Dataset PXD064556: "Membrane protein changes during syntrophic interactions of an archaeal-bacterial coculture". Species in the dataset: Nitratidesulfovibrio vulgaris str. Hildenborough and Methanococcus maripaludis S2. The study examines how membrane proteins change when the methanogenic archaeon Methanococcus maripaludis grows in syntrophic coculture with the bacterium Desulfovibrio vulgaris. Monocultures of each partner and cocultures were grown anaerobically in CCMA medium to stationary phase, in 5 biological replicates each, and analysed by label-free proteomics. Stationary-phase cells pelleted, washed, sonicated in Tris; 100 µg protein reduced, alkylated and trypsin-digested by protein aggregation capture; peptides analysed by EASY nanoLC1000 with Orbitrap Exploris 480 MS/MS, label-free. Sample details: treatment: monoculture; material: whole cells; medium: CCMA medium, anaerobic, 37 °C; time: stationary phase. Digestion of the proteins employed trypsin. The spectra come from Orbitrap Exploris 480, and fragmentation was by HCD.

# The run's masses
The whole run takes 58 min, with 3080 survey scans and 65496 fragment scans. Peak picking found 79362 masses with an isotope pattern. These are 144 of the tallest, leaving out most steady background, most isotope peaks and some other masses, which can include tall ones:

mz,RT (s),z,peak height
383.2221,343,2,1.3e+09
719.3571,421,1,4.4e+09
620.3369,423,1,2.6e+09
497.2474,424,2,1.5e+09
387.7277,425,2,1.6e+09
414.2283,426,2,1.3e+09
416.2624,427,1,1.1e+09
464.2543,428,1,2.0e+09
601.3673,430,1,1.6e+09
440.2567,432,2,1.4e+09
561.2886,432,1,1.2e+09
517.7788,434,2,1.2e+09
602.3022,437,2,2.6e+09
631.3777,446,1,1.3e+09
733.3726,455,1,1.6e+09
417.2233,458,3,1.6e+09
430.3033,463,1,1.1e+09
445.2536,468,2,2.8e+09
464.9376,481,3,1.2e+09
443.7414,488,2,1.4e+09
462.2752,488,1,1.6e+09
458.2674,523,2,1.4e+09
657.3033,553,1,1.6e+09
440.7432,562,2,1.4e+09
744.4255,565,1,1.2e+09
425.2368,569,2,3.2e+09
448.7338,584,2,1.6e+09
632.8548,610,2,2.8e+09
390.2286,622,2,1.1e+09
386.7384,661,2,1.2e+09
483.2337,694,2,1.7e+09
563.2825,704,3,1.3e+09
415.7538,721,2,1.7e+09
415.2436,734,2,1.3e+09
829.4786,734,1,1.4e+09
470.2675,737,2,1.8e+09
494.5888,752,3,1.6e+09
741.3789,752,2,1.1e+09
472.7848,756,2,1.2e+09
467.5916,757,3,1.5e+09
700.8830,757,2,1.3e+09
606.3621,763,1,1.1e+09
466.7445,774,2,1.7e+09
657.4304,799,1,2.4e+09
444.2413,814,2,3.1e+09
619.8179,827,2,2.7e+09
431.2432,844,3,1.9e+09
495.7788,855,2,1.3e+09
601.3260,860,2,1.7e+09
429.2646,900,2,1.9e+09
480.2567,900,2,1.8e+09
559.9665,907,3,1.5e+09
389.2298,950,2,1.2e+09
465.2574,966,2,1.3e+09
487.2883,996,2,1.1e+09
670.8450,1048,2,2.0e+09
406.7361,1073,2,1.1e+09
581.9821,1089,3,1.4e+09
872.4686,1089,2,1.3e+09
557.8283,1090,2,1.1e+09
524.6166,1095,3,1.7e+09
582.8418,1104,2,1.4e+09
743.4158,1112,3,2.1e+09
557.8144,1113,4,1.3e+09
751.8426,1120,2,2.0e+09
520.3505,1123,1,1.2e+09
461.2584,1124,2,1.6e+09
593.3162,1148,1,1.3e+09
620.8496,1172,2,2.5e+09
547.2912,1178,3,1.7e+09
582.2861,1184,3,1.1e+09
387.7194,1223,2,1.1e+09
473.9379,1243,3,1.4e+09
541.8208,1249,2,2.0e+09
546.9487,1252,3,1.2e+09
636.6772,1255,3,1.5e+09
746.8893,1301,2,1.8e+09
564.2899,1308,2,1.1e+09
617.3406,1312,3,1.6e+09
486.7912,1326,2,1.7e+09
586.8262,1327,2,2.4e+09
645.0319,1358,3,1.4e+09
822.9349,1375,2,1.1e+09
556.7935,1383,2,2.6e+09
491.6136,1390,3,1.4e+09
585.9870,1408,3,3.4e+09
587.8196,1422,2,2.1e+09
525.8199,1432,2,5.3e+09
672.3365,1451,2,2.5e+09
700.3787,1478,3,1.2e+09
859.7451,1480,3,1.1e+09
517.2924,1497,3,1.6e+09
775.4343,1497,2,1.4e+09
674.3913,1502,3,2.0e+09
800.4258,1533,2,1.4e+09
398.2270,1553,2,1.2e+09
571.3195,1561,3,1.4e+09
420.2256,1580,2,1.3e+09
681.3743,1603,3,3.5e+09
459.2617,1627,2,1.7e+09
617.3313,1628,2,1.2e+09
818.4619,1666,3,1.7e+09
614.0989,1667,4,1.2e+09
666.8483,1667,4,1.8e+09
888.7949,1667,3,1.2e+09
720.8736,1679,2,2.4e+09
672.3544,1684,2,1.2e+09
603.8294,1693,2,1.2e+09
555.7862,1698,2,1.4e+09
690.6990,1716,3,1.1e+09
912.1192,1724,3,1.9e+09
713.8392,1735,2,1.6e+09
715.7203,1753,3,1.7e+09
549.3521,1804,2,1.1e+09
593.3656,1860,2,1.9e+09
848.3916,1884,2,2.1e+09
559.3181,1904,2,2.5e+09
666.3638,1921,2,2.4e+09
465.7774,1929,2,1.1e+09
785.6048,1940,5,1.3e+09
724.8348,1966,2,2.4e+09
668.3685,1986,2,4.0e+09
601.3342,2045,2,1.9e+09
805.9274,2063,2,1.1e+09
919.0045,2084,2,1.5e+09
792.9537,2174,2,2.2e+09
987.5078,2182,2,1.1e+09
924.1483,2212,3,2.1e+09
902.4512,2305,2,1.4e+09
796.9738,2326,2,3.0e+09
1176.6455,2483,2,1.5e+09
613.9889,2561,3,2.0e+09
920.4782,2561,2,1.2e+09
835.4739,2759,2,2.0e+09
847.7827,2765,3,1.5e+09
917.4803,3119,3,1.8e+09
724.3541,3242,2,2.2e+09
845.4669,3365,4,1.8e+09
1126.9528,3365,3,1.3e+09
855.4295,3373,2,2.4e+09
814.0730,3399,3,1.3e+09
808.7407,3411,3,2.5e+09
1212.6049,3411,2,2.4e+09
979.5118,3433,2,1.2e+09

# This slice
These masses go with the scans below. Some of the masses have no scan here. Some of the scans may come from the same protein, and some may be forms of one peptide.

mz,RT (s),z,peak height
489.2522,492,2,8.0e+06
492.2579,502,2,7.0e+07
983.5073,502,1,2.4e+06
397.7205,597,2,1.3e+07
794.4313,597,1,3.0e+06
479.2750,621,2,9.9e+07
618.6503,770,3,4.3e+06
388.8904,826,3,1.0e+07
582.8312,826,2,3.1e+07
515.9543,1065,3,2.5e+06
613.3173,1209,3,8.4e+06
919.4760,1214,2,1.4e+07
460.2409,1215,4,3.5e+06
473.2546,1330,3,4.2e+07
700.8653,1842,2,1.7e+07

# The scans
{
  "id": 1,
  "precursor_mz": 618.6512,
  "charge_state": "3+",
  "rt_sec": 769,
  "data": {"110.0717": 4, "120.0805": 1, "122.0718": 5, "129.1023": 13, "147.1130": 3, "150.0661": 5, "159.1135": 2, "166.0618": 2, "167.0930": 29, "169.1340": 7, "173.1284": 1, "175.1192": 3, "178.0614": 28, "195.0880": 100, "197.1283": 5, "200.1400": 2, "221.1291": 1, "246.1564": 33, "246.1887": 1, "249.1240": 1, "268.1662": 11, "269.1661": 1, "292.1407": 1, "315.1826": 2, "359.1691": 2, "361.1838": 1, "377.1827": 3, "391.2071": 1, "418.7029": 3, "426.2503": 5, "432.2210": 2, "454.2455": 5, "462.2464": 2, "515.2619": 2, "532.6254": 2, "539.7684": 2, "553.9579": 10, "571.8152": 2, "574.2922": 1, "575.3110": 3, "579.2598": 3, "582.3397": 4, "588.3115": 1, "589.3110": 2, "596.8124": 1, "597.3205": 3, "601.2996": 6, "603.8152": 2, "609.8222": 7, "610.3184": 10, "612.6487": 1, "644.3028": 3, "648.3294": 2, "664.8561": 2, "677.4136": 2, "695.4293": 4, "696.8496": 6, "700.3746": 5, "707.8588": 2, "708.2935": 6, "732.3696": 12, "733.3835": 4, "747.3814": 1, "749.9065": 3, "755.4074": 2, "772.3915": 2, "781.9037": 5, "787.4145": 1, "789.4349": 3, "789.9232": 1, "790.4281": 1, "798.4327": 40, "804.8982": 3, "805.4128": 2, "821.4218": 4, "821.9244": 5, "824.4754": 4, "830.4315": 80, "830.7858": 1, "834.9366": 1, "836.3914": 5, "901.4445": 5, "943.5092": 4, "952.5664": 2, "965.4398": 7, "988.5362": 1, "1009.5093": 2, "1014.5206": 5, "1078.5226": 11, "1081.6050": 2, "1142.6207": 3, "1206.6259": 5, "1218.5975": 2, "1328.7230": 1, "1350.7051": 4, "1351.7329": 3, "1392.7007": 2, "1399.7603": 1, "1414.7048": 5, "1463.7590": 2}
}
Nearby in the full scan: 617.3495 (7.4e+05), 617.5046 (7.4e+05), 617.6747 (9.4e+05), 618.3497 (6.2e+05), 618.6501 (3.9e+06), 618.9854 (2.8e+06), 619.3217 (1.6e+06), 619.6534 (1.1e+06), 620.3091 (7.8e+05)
Assigned peaks: y1 at 175.12 | y2 at 246.16 | y3 at 361.18 | y4 at 432.22 | y5 at 579.26 | y6 at 708.29 | y7 at 836.39 | y7++ at 418.70 | y8 at 965.44 | y9 at 1078.52 | y9++ at 539.77 | y10 at 1206.63 | y10++ at 603.82 | y11 at 1392.70 | y11++ at 696.85 | y12++ at 732.37 | y13++ at 781.90 | y14++ at 830.43 | y14+++ at 553.96 | b2 at 195.09 | b3 at 292.14 | b4 at 391.21 | b5 at 462.25 | b6 at 648.33 | b13++ at 747.38 | b14++ at 804.90 | y5-CH4SO at 515.26 | y6-CH4SO at 644.30 | y7-CH4SO at 772.39 | y8-CH4SO at 901.44 | y9-CH4SO at 1014.52 | y10-CH4SO at 1142.62 | y10-CH4SO++ at 571.82 | y11-CH4SO++ at 664.86 | y12-CH4SO++ at 700.37 | y13-CH4SO++ at 749.91 | y14-CH4SO++ at 798.43 | y14-H2O++ at 821.42 | y14-NH3++ at 821.92 | a2 at 167.09 | prec-CH4SO+++ at 597.32 | prec-H2O+++ at 612.65 | internal PV-CO at 169.13 | internal PV at 197.13 | internal PVA at 268.17 | internal WK at 315.18 | internal PVAW at 454.25 | internal PVAWK at 582.34 | internal PVAWKL at 695.43 | H immonium at 110.07
Proposed peptide: GHPVAWKLEKEM(ox)ADAR (99%)
Source protein: Phosphomethylpyrimidine synthase (thiC, P61428)

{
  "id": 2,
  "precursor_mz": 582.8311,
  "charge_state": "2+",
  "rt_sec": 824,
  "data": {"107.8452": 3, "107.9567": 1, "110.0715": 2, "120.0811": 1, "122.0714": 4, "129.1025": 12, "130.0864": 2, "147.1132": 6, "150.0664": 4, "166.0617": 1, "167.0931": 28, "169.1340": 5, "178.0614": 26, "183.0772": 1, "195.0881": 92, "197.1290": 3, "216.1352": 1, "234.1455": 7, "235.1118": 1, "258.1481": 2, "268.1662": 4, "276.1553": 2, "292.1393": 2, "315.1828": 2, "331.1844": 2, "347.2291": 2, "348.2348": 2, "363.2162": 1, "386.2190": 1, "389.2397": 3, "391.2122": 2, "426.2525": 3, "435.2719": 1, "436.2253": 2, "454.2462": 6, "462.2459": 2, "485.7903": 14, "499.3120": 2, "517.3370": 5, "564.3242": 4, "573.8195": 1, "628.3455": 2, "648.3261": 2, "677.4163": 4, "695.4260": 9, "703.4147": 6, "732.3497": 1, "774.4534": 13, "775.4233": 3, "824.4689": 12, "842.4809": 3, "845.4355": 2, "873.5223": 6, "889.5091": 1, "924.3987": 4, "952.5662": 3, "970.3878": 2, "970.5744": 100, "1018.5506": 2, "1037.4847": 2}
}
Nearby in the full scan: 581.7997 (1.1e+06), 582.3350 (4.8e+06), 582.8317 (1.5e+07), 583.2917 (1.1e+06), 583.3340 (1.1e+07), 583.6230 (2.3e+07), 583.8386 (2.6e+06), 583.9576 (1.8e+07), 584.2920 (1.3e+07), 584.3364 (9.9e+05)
Relative to scan 1, the neutral mass is about 689.28 Da lighter. The peaks in common include that scan's b2, b3, b4, b5 and b6. Shifted by that mass: that scan's y7 to 147.11 (y1 here), y8 to 276.16 (y2 here), y9 to 389.24 (y3 here), y10 to 517.34 (y4 here), y11 to 703.41 (y5 here).
Assigned peaks: y1 at 147.11 | y2 at 276.16 | y3 at 389.24 | y4 at 517.34 | y5 at 703.41 | y6 at 774.45 | y7 at 873.52 | y8 at 970.57 | y8++ at 485.79 | b2 at 195.09 | b3 at 292.14 | b4 at 391.21 | b5 at 462.25 | b6 at 648.33 | b8 at 889.51 | b9 at 1018.55 | y1-H2O at 129.10 | y1-NH3 at 130.09 | y2-H2O at 258.15 | y8-H2O at 952.57 | a2 at 167.09 | a4 at 363.22 | internal PV-CO at 169.13 | internal PV at 197.13 | internal PVA at 268.17 | internal WK at 315.18 | internal AWK at 386.22 | internal PVAW at 454.25 | internal PVAWKL at 695.43 | H immonium at 110.07
Proposed peptide: GHPVAWKLEK (99%)
Source protein: Phosphomethylpyrimidine synthase (thiC, P61428)

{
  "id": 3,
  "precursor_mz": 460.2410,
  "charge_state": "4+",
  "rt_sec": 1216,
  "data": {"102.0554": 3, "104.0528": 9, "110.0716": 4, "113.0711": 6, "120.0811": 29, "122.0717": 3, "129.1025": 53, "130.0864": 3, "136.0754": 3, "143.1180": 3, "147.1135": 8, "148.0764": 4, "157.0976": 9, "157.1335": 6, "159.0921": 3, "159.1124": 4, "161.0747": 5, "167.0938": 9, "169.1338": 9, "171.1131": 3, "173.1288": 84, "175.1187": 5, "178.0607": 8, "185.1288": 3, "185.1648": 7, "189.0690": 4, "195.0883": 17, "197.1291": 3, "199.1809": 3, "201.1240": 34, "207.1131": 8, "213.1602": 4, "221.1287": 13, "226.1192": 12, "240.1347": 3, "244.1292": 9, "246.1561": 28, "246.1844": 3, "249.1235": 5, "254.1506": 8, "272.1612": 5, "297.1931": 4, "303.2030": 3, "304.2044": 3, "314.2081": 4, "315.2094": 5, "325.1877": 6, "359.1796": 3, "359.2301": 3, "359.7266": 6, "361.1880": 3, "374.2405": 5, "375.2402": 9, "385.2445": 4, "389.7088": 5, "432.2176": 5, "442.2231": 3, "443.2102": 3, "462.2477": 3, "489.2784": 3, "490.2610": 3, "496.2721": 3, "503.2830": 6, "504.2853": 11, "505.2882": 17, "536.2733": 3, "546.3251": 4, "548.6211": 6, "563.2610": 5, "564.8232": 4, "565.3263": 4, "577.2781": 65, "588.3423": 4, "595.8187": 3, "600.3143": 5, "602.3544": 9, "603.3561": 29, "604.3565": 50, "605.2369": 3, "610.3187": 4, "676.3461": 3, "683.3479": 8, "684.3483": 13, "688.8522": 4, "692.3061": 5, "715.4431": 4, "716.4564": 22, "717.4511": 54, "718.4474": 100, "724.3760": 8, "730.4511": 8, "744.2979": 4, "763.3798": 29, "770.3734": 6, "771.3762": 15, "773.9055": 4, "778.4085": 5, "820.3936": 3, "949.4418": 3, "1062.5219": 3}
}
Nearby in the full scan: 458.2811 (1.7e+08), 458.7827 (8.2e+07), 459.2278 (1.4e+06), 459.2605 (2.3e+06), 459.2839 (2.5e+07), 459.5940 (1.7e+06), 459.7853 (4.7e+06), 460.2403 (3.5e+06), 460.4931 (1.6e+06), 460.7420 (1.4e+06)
Compared with scan 1, this peptide measures about 16.00 Da lighter. The peaks in common include that scan's b2, b5, y1, y2, y3 and y4. Shifted by that mass: scan 1's y5 to 563.26, y6 to 692.31, y7 to 820.39, y8 to 949.44, y9 to 1062.52.
Assigned peaks: y1 at 175.12 | y2 at 246.16 | y3 at 361.19 | y4 at 432.22 | y5 at 563.26 | y6 at 692.31 | y7 at 820.39 | y8 at 949.44 | y9 at 1062.52 | y10++ at 595.82 | y11++ at 688.85 | y12++ at 724.38 | y13++ at 773.91 | y14+++ at 548.62 | b2 at 195.09 | b5 at 462.25 | b10-H2O++ at 564.82 | a2 at 167.09 | E immonium at 102.06 | M immonium at 104.05 | H immonium at 110.07 | W immonium at 159.09 | b10-H2O++ isotope at 565.33
Proposed peptide: GHPVAWKLEKEMADAR (90%)
Source protein: Phosphomethylpyrimidine synthase (thiC, P61428)

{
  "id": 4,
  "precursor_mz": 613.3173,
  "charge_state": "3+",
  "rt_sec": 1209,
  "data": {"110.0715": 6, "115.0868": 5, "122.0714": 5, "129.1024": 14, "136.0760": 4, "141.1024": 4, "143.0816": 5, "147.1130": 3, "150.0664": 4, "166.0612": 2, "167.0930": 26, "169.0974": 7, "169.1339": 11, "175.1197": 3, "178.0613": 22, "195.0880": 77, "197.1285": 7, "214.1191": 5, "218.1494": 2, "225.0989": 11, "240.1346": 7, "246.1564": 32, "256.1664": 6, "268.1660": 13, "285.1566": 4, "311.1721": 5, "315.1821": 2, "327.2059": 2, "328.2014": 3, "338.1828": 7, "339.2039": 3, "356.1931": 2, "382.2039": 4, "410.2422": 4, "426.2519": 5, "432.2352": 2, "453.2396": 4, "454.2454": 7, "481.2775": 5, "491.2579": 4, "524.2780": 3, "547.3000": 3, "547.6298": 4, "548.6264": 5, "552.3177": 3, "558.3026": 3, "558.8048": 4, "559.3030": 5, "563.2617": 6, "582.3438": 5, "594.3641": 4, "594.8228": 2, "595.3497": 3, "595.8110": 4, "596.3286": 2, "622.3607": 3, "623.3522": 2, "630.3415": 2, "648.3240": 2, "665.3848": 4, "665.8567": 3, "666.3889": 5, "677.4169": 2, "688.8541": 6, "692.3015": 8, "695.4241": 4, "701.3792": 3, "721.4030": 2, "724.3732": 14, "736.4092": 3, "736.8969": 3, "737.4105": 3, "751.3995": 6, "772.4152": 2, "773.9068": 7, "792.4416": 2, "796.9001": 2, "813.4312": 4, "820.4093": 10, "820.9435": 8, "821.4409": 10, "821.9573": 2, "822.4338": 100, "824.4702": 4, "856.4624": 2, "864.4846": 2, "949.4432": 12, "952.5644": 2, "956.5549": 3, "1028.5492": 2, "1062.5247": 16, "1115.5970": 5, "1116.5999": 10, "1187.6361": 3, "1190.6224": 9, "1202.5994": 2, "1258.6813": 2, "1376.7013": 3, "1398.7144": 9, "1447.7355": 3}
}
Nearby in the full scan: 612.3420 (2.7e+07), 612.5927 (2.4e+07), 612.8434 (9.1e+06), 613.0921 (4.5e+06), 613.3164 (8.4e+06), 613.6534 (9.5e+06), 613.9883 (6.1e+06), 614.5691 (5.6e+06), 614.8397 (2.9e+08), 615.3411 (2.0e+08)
The same neutral mass as scan 3, in a different charge state and at about the same time. The peaks in common include that scan's y6, y8, y9, y10++, y11++, y12++, y13++ and y14+++.
Assigned peaks: y1 at 175.12 | y2 at 246.16 | y5 at 563.26 | y6 at 692.30 | y8 at 949.44 | y9 at 1062.52 | y10 at 1190.62 | y10++ at 595.81 | y11 at 1376.70 | y11++ at 688.85 | y12 at 1447.74 | y12++ at 724.37 | y13++ at 773.91 | y14++ at 822.43 | y14+++ at 548.63 | b2 at 195.09 | b6 at 648.32 | b14++ at 796.90 | y14-H2O++ at 813.43 | a2 at 167.09 | internal PV-CO at 169.13 | internal PV at 197.13 | internal PVA at 268.17 | internal WK at 315.18 | internal PVAW at 454.25 | internal PVAWK at 582.34 | internal PVAWKL at 695.42 | H immonium at 110.07
Proposed peptide: GHPVAWKLEKEMADAR (99%)
Source protein: Phosphomethylpyrimidine synthase (thiC, P61428)
Apparently also in the isolation window: SHIPEKHLVTKDEAIEYIQAK (4+, m/z 613.09): y1 at 147.11 | y2 at 218.15 | b2 at 225.10 | b3 at 338.18 | y5 at 622.36 | y6 at 751.40 | y7 at 864.48

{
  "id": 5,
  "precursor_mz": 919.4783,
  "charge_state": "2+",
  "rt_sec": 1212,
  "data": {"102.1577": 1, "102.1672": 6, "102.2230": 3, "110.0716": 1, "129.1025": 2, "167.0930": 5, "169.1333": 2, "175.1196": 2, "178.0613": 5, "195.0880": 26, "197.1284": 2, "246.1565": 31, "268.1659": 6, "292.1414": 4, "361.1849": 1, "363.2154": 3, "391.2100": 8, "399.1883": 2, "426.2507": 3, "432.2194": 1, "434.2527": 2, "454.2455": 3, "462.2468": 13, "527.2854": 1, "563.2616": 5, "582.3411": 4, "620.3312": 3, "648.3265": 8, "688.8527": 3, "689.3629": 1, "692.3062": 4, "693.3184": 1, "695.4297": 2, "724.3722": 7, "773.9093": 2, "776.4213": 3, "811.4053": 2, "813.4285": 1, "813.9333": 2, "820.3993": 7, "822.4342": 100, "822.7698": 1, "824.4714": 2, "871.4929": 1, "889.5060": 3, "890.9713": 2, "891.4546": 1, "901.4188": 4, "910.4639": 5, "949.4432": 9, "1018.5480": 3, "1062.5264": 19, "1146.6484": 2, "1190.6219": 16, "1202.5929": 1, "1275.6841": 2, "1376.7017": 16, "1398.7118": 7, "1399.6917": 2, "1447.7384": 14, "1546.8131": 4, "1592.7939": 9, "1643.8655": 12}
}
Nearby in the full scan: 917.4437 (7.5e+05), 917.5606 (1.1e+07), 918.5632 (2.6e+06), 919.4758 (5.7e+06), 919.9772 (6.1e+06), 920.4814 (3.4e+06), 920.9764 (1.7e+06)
The same neutral mass as scan 3, at another charge and at about the same time. Recurring here: scan 3's y5, y6, y7, y8, y9, y11++, y12++ and y13++.
Assigned peaks: y1 at 175.12 | y2 at 246.16 | y3 at 361.18 | y4 at 432.22 | y5 at 563.26 | y6 at 692.31 | y7 at 820.40 | y8 at 949.44 | y9 at 1062.53 | y10 at 1190.62 | y11 at 1376.70 | y11++ at 688.85 | y12 at 1447.74 | y12++ at 724.37 | y13 at 1546.81 | y13++ at 773.91 | y14 at 1643.87 | y14++ at 822.43 | y15++ at 890.97 | b2 at 195.09 | b3 at 292.14 | b4 at 391.21 | b5 at 462.25 | b6 at 648.33 | b7 at 776.42 | b8 at 889.51 | b9 at 1018.55 | b10 at 1146.65 | b11 at 1275.68 | b14 at 1592.79 | y14-H2O++ at 813.43 | b8-H2O at 871.49 | a2 at 167.09 | a4 at 363.22 | a5 at 434.25 | a6 at 620.33 | prec-H2O++ at 910.46 | internal PV-CO at 169.13 | internal PV at 197.13 | internal PVA at 268.17 | internal PVAW at 454.25 | internal PVAWK at 582.34 | internal PVAWKL at 695.43 | H immonium at 110.07 | y14-H2O++ isotope at 813.93
Proposed peptide: GHPVAWKLEKEMADAR (99%)
Source protein: Phosphomethylpyrimidine synthase (thiC, P61428)

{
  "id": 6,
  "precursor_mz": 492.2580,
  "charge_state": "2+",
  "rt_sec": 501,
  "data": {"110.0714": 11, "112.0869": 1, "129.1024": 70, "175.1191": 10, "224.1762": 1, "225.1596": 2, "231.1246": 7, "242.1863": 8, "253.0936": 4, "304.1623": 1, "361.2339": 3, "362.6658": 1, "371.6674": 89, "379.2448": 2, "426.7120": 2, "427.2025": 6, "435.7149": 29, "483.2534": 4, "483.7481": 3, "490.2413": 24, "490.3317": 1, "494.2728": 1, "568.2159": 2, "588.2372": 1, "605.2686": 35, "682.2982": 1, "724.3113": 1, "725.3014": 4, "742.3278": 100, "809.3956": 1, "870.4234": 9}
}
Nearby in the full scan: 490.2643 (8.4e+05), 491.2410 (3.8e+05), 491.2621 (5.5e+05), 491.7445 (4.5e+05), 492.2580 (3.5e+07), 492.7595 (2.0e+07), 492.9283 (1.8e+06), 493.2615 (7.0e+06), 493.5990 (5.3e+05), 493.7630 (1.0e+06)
Assigned peaks: y1 at 175.12 | y2 at 304.16 | y3 at 490.24 | y4 at 605.27 | y5 at 742.33 | y5++ at 371.67 | y6 at 870.42 | y6++ at 435.71 | b2 at 242.19 | b3 at 379.24 | b4 at 494.27 | b6 at 809.40 | y4-NH3 at 588.24 | y5-H2O at 724.31 | y5-NH3 at 725.30 | y5-H2O++ at 362.67 | y6-H2O++ at 426.71 | y6-NH3++ at 427.20 | b2-H2O at 224.18 | b2-NH3 at 225.16 | b3-H2O at 361.23 | prec-H2O++ at 483.25 | prec-NH3++ at 483.75 | internal HD at 253.09 | internal HDWE at 568.22 | H immonium at 110.07 | R-NH3 immonium at 112.09
Proposed peptide: IKHDWER (99%)
Source protein: Phosphomethylpyrimidine synthase (thiC, P61428)

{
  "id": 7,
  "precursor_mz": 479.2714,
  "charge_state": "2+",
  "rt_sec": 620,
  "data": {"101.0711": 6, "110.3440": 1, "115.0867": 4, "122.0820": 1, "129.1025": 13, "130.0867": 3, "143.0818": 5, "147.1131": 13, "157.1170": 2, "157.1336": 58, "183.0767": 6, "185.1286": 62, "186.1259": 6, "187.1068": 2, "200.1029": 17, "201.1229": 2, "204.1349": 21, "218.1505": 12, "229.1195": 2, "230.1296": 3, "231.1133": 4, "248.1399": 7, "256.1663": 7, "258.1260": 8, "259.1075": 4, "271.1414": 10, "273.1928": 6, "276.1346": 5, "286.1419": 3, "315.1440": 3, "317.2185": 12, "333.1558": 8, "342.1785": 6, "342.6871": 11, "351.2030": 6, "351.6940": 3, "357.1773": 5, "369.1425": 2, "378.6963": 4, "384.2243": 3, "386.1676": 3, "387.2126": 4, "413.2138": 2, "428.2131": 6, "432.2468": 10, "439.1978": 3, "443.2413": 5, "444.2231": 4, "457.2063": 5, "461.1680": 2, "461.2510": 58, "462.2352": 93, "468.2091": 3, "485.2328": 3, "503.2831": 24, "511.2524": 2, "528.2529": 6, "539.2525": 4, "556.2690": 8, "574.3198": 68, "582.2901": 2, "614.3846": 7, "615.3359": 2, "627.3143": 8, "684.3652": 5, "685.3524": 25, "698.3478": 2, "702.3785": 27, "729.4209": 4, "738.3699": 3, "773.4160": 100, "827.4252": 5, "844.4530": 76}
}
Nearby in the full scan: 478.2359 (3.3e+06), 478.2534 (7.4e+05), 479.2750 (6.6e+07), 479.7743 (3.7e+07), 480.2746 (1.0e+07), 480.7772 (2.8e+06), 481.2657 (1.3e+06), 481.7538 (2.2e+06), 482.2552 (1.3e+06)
Assigned peaks: y1 at 147.11 | y2 at 218.15 | y3 at 317.22 | y4 at 432.25 | y5 at 503.28 | y6 at 574.32 | y7 at 702.38 | y7++ at 351.69 | y8 at 773.42 | y8++ at 387.21 | y9 at 844.45 | b2 at 185.13 | b3 at 256.17 | b4 at 384.22 | y1-H2O at 129.10 | y1-NH3 at 130.09 | y2-NH3 at 201.12 | y7-H2O at 684.37 | y7-NH3 at 685.35 | y7-H2O++ at 342.69 | y8-NH3++ at 378.70 | y9-NH3 at 827.43 | a2 at 157.13 | internal AA-CO at 115.09 | internal AA at 143.08 | internal AQ at 200.10 | internal AAQ at 271.14 | internal ADV at 286.14 | internal AAQA at 342.18 | internal AADV at 357.18 | internal QAAD at 386.17 | Q immonium at 101.07
Proposed peptide: IAAQAADVAK (99%)
Source protein: Phosphomethylpyrimidine synthase (thiC, P61428)

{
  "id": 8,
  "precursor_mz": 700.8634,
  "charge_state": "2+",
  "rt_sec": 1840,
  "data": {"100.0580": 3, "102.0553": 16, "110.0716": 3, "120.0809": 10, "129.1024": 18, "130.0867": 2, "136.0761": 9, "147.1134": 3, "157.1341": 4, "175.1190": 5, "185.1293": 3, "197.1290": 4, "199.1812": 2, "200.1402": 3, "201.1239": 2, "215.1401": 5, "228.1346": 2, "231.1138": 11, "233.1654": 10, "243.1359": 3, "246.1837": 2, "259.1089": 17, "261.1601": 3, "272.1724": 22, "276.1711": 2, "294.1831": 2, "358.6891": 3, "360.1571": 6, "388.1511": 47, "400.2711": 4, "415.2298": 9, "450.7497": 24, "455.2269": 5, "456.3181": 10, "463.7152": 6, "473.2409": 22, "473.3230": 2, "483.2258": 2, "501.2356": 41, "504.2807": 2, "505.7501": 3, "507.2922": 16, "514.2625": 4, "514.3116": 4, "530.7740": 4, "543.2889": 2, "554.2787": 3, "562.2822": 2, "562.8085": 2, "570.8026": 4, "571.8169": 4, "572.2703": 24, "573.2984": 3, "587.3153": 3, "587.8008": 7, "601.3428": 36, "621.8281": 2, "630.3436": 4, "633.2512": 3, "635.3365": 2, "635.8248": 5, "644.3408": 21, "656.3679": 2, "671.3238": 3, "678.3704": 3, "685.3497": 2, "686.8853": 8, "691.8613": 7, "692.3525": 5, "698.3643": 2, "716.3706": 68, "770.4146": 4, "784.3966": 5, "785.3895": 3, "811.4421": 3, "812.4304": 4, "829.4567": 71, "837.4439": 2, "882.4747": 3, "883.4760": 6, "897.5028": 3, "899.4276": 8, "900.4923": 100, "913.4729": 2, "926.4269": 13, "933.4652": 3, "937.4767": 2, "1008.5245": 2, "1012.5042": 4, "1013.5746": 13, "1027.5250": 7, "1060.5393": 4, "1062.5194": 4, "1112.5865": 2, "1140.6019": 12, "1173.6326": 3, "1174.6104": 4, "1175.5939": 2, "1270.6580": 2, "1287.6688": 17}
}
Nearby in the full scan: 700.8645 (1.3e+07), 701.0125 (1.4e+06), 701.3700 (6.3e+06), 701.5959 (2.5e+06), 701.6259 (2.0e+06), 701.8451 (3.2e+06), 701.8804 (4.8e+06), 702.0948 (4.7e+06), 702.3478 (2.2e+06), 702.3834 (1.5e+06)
Assigned peaks: y1 at 175.12 | y2 at 272.17 | y3 at 400.27 | y4 at 514.31 | y5 at 601.34 | y6 at 716.37 | y6++ at 358.69 | y7 at 829.46 | y7++ at 415.23 | y8 at 900.49 | y8++ at 450.75 | y9 at 1013.57 | y9++ at 507.29 | y10++ at 571.82 | b2 at 259.11 | b3 at 388.15 | b4 at 501.24 | b5 at 572.27 | y6-H2O at 698.36 | y7-H2O at 811.44 | y7-NH3 at 812.43 | y8-H2O at 882.47 | y10-H2O++ at 562.81 | b4-H2O at 483.23 | a2 at 231.11 | a3 at 360.16 | a4 at 473.24 | prec-H2O++ at 691.86 | prec-NH3++ at 692.35 | internal IA-CO at 157.13 | internal IA at 185.13 | internal EI-CO at 215.14 | internal EI at 243.14 | E immonium at 102.06 | F immonium at 120.08
Proposed peptide: (pyro)-QFEIALDSNKPR (99%)
Source protein: Phosphomethylpyrimidine synthase (thiC, P61428)
Apparently also in the isolation window: GKLENEVYEIPYEQDFK (3+, m/z 701.01): y1 at 147.11 | y2 at 294.18 | y7 at 926.43 | b8 at 933.47 | b9 at 1062.52 | b10 at 1175.59

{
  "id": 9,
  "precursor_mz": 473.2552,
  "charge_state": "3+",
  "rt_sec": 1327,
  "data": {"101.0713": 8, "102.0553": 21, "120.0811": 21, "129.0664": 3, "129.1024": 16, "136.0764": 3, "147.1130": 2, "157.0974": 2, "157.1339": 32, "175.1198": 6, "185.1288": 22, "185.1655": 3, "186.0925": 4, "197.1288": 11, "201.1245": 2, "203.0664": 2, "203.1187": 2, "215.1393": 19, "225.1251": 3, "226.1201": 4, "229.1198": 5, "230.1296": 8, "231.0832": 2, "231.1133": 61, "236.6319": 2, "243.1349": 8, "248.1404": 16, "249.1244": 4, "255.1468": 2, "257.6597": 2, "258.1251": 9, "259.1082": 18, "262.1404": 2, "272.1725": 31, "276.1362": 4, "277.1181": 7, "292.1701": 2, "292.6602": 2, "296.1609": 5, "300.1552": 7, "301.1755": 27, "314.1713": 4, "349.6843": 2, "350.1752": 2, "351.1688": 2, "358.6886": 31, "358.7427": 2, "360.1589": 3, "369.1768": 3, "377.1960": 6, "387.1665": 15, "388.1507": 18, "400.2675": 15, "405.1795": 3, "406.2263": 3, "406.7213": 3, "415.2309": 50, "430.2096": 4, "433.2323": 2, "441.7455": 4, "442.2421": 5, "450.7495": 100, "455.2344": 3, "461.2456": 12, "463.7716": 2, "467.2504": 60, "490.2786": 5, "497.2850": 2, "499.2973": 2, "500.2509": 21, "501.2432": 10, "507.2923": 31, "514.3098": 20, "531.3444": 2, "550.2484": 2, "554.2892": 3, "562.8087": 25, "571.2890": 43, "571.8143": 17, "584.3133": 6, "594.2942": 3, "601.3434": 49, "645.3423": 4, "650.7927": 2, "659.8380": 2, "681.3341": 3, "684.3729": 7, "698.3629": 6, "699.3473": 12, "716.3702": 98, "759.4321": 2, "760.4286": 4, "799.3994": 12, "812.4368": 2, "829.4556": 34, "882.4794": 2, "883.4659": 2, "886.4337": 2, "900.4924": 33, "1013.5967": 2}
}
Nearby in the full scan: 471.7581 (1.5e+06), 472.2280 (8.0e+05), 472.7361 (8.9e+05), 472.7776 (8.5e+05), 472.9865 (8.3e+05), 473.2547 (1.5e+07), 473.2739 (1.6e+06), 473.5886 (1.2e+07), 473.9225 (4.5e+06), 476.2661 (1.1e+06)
Relative to scan 8, the neutral mass is about 17.03 Da heavier. Recurring here: scan 8's y6, y6++, y7, y7++, y8, y8++, y9++ and y10++. Moved by the same mass: that scan's b2 to 276.14, b3 to 405.18.
Assigned peaks: y1 at 175.12 | y2 at 272.17 | y3 at 400.27 | y4 at 514.31 | y4++ at 257.66 | y5 at 601.34 | y5++ at 301.18 | y6 at 716.37 | y6++ at 358.69 | y7 at 829.46 | y7++ at 415.23 | y8 at 900.49 | y8++ at 450.75 | y9++ at 507.29 | y10++ at 571.81 | y11++ at 645.34 | b2 at 276.14 | b3 at 405.18 | y2-NH3 at 255.15 | y4-NH3 at 497.29 | y5-NH3 at 584.31 | y5-H2O++ at 292.17 | y5-NH3++ at 292.66 | y6-H2O at 698.36 | y6-NH3 at 699.35 | y6-H2O++ at 349.68 | y6-NH3++ at 350.18 | y7-H2O++ at 406.23 | y7-NH3++ at 406.72 | y8-H2O at 882.48 | y8-NH3 at 883.47 | y8-H2O++ at 441.75 | y10-H2O++ at 562.81 | b2-H2O at 258.13 | b2-NH3 at 259.11 | b3-H2O at 387.17 | b3-NH3 at 388.15 | b4-H2O at 500.25 | b5-H2O at 571.29 | b6-H2O at 684.37 | b7-H2O at 799.40 | b8-H2O at 886.43 | a1 at 101.07 | a2 at 248.14 | prec-H2O+++ at 467.25 | internal IA-CO at 157.13 | internal IA at 185.13 | internal LD-CO at 201.12 | internal DS at 203.07 | internal EI-CO at 215.14 | internal EI-H2O at 225.13 | internal LD at 229.12 | internal EI at 243.13 | internal FE-CO at 249.12 | internal FE at 277.12 | internal EIA-H2O at 296.16 | internal ALD at 300.16 | internal EIA at 314.17 | E immonium at 102.06 | F immonium at 120.08
Proposed peptide: QFEIALDSNKPR (99%)
Source protein: Phosphomethylpyrimidine synthase (thiC, P61428)

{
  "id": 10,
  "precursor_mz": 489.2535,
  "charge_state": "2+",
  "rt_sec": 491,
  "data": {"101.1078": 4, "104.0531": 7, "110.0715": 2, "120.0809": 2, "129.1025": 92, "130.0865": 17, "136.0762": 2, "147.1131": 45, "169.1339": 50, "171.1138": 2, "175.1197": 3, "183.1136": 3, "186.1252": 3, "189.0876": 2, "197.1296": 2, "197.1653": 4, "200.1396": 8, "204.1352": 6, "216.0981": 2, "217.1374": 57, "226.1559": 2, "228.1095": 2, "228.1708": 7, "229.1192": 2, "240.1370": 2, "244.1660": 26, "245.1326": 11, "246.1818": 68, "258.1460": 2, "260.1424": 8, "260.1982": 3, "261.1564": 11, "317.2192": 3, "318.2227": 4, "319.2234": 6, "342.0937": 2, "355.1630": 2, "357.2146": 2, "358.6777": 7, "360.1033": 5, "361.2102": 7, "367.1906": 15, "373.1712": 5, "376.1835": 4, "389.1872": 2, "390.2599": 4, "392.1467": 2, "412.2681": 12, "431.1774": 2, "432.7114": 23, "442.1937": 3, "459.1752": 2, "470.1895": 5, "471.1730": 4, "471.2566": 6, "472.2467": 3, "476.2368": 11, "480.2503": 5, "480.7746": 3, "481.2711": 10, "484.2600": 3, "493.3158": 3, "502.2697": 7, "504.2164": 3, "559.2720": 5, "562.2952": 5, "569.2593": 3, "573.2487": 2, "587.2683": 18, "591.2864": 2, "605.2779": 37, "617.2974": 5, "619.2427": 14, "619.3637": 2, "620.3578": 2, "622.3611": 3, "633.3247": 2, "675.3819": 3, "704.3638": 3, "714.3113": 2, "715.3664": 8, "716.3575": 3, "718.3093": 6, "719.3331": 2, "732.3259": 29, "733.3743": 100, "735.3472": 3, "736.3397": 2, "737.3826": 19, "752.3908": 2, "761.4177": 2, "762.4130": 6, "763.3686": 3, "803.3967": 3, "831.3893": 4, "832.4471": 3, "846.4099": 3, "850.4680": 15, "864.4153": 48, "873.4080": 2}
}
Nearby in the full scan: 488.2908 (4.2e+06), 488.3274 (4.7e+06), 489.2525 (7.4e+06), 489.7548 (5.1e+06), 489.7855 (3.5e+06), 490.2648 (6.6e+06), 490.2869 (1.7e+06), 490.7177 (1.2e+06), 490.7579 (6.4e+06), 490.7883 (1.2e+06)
Assigned peaks: y1 at 147.11 | y2 at 246.18 | y3 at 361.21 | y4 at 476.24 | y5 at 605.28 | y6 at 733.37 | y6++ at 367.19 | y7 at 864.42 | y7++ at 432.71 | b2 at 245.13 | b4 at 502.27 | b5 at 617.30 | b6 at 732.33 | b7 at 831.39 | y1-H2O at 129.10 | y1-NH3 at 130.09 | y2-H2O at 228.17 | y5-H2O at 587.27 | y6-H2O at 715.37 | y6-NH3++ at 358.68 | y7-H2O at 846.41 | b4-H2O at 484.26 | b6-H2O at 714.31 | a2 at 217.14 | a7 at 803.40 | prec-H2O++ at 480.25 | internal KE-H2O at 240.14 | internal KE at 258.15 | internal MK at 260.14 | internal EDD-H2O at 342.09 | internal KED-H2O at 355.16 | internal EDD at 360.10 | internal KED at 373.17 | internal MKE at 389.19 | internal EDDV at 459.18 | internal MKED at 504.22 | K immonium at 101.11 | M immonium at 104.05
Proposed peptide: LMKEDDVK (99%)
Source protein: Phosphomethylpyrimidine synthase (thiC, P61428)
Apparently also in the isolation window: KIDEFKAK (2+, m/z 489.79): b3 at 357.21 | y4 at 493.32 | y5 at 622.36 | b5 at 633.32 | y6 at 737.38 | b6 at 761.42 | y7 at 850.47

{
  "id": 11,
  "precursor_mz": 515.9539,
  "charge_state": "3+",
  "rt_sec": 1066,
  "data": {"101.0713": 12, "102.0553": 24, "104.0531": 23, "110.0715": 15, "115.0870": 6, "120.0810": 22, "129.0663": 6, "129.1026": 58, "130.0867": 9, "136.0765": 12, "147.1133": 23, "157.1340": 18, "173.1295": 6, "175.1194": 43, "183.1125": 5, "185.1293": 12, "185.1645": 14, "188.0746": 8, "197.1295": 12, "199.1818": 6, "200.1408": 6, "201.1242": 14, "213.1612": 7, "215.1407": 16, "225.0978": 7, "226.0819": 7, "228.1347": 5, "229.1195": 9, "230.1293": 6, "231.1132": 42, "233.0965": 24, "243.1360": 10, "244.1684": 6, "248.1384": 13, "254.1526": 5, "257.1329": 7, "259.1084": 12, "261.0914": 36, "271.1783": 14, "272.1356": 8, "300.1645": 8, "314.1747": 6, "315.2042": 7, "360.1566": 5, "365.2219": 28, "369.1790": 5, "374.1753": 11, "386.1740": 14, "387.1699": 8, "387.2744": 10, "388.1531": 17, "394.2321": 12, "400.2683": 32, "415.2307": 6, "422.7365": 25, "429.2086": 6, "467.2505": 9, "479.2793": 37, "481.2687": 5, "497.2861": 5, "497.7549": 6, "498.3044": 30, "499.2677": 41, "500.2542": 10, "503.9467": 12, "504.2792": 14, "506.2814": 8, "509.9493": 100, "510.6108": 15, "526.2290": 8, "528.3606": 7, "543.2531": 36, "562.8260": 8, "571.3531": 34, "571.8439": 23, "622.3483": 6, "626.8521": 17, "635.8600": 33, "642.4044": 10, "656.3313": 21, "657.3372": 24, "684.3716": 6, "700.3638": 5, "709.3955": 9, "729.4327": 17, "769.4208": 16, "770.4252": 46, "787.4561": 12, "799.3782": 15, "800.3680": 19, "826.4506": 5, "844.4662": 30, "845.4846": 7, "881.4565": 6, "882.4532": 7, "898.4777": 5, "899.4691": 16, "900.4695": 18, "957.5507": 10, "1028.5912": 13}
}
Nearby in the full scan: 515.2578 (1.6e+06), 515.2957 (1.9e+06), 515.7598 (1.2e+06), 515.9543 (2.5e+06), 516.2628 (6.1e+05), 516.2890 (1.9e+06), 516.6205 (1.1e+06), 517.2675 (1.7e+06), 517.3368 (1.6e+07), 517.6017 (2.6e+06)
Against scan 9, this peptide measures about 128.10 Da heavier. Moved by the same mass, divided by the ion's charge: that scan's y2 to 400.27 (y3 here), y3 to 528.36 (y4 here), y4 to 642.40 (y5 here), y5 to 729.43 (y6 here), y5++ to 365.22 (y6++ here).
Assigned peaks: y1 at 147.11 | y3 at 400.27 | y4 at 528.36 | y5 at 642.40 | y6 at 729.43 | y6++ at 365.22 | y7 at 844.47 | y7++ at 422.74 | y8 at 957.55 | y8++ at 479.28 | y9 at 1028.59 | y11++ at 635.86 | y12++ at 709.40 | y1-H2O at 129.10 | y1-NH3 at 130.09 | y7-H2O at 826.45 | y9-NH3++ at 506.28 | y10-NH3++ at 562.83 | y11-H2O++ at 626.85 | b2-NH3 at 259.11 | b3-H2O at 387.17 | b3-NH3 at 388.15 | b4-H2O at 500.25 | b6-H2O at 684.37 | a1 at 101.07 | a2 at 248.14 | prec-H2O+++ at 509.95 | internal EIA at 314.17 | E immonium at 102.06 | F immonium at 120.08
Proposed peptide: QFEIALDSNKPRK (99%)
Source protein: Phosphomethylpyrimidine synthase (thiC, P61428)

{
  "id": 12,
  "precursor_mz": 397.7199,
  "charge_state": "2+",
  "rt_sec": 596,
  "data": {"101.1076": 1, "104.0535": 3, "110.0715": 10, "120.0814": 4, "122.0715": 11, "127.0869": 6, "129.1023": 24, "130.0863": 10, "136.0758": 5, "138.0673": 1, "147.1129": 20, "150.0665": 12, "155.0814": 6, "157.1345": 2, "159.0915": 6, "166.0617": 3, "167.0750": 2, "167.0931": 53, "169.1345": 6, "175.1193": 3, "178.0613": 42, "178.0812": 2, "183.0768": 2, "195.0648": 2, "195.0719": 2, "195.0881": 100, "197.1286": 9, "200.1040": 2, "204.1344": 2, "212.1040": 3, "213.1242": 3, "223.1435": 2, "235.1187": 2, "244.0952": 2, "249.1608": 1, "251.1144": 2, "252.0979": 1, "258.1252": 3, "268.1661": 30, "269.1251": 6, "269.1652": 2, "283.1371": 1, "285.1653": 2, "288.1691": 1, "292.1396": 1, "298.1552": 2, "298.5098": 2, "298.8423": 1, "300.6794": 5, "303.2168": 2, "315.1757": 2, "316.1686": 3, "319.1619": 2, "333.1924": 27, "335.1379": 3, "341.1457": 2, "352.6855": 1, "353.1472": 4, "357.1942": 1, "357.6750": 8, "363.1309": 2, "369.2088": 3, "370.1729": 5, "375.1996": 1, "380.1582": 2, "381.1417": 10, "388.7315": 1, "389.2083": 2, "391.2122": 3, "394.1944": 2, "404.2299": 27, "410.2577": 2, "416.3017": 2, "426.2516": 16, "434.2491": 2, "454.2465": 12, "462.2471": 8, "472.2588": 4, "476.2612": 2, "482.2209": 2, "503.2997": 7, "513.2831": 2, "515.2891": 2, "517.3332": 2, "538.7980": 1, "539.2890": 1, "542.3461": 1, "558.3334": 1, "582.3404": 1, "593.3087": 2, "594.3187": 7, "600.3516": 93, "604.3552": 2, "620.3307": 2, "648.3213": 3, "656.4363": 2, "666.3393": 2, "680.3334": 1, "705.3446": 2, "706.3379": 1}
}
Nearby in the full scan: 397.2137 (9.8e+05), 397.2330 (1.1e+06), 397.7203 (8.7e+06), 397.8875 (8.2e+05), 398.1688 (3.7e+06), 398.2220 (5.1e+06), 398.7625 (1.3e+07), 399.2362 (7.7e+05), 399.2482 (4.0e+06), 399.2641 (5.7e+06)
Compared with scan 2, this peptide measures about 370.22 Da lighter. The peaks in common include that scan's b2, b3, b4, b5, b6 and y1. Shifted by that mass, divided by the ion's charge: scan 2's y5 to 333.19 (y2 here), y6 to 404.23 (y3 here), y7 to 503.30 (y4 here), y8 to 600.35 (y5 here), y8++ to 300.68 (y5++ here).
Assigned peaks: y1 at 147.11 | y2 at 333.19 | y3 at 404.23 | y4 at 503.30 | y5 at 600.35 | y5++ at 300.68 | y6++ at 369.21 | b2 at 195.09 | b3 at 292.14 | b4 at 391.21 | b5 at 462.25 | b6 at 648.32 | y1-H2O at 129.10 | y1-NH3 at 130.09 | y2-NH3 at 316.17 | a2 at 167.09 | a5 at 434.25 | a6 at 620.33 | prec-NH3++ at 389.21 | internal PV-CO at 169.13 | internal PV at 197.13 | internal HP at 235.12 | internal AW at 258.13 | internal PVA at 268.17 | internal VAW at 357.19 | internal PVAW at 454.25 | K immonium at 101.11 | H immonium at 110.07 | W immonium at 159.09
Proposed peptide: GHPVAWK (99%)
Source protein: Phosphomethylpyrimidine synthase (thiC, P61428)

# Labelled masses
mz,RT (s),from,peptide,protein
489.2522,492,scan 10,LMKEDDVK,thiC
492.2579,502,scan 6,IKHDWER,thiC
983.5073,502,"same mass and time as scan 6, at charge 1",IKHDWER,thiC
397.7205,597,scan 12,GHPVAWK,thiC
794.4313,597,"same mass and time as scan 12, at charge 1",GHPVAWK,thiC
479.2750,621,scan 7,IAAQAADVAK,thiC
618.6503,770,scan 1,GHPVAWKLEKEM(ox)ADAR,thiC
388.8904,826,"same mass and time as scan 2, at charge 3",GHPVAWKLEK,thiC
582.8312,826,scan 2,GHPVAWKLEK,thiC
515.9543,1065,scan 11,QFEIALDSNKPRK,thiC
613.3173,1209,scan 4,GHPVAWKLEKEMADAR,thiC
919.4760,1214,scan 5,GHPVAWKLEKEMADAR,thiC
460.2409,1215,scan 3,GHPVAWKLEKEMADAR,thiC
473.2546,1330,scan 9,QFEIALDSNKPR,thiC
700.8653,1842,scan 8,(pyro)-QFEIALDSNKPR,thiC

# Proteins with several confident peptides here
- Scans 1, 2, 3, 4, 5, 6, 7, 8, 9, 10, 11 and 12: 8 peptides of Phosphomethylpyrimidine synthase (thiC, P61428). These scans cover residues 335-342 and 350-395 of its 426 residues.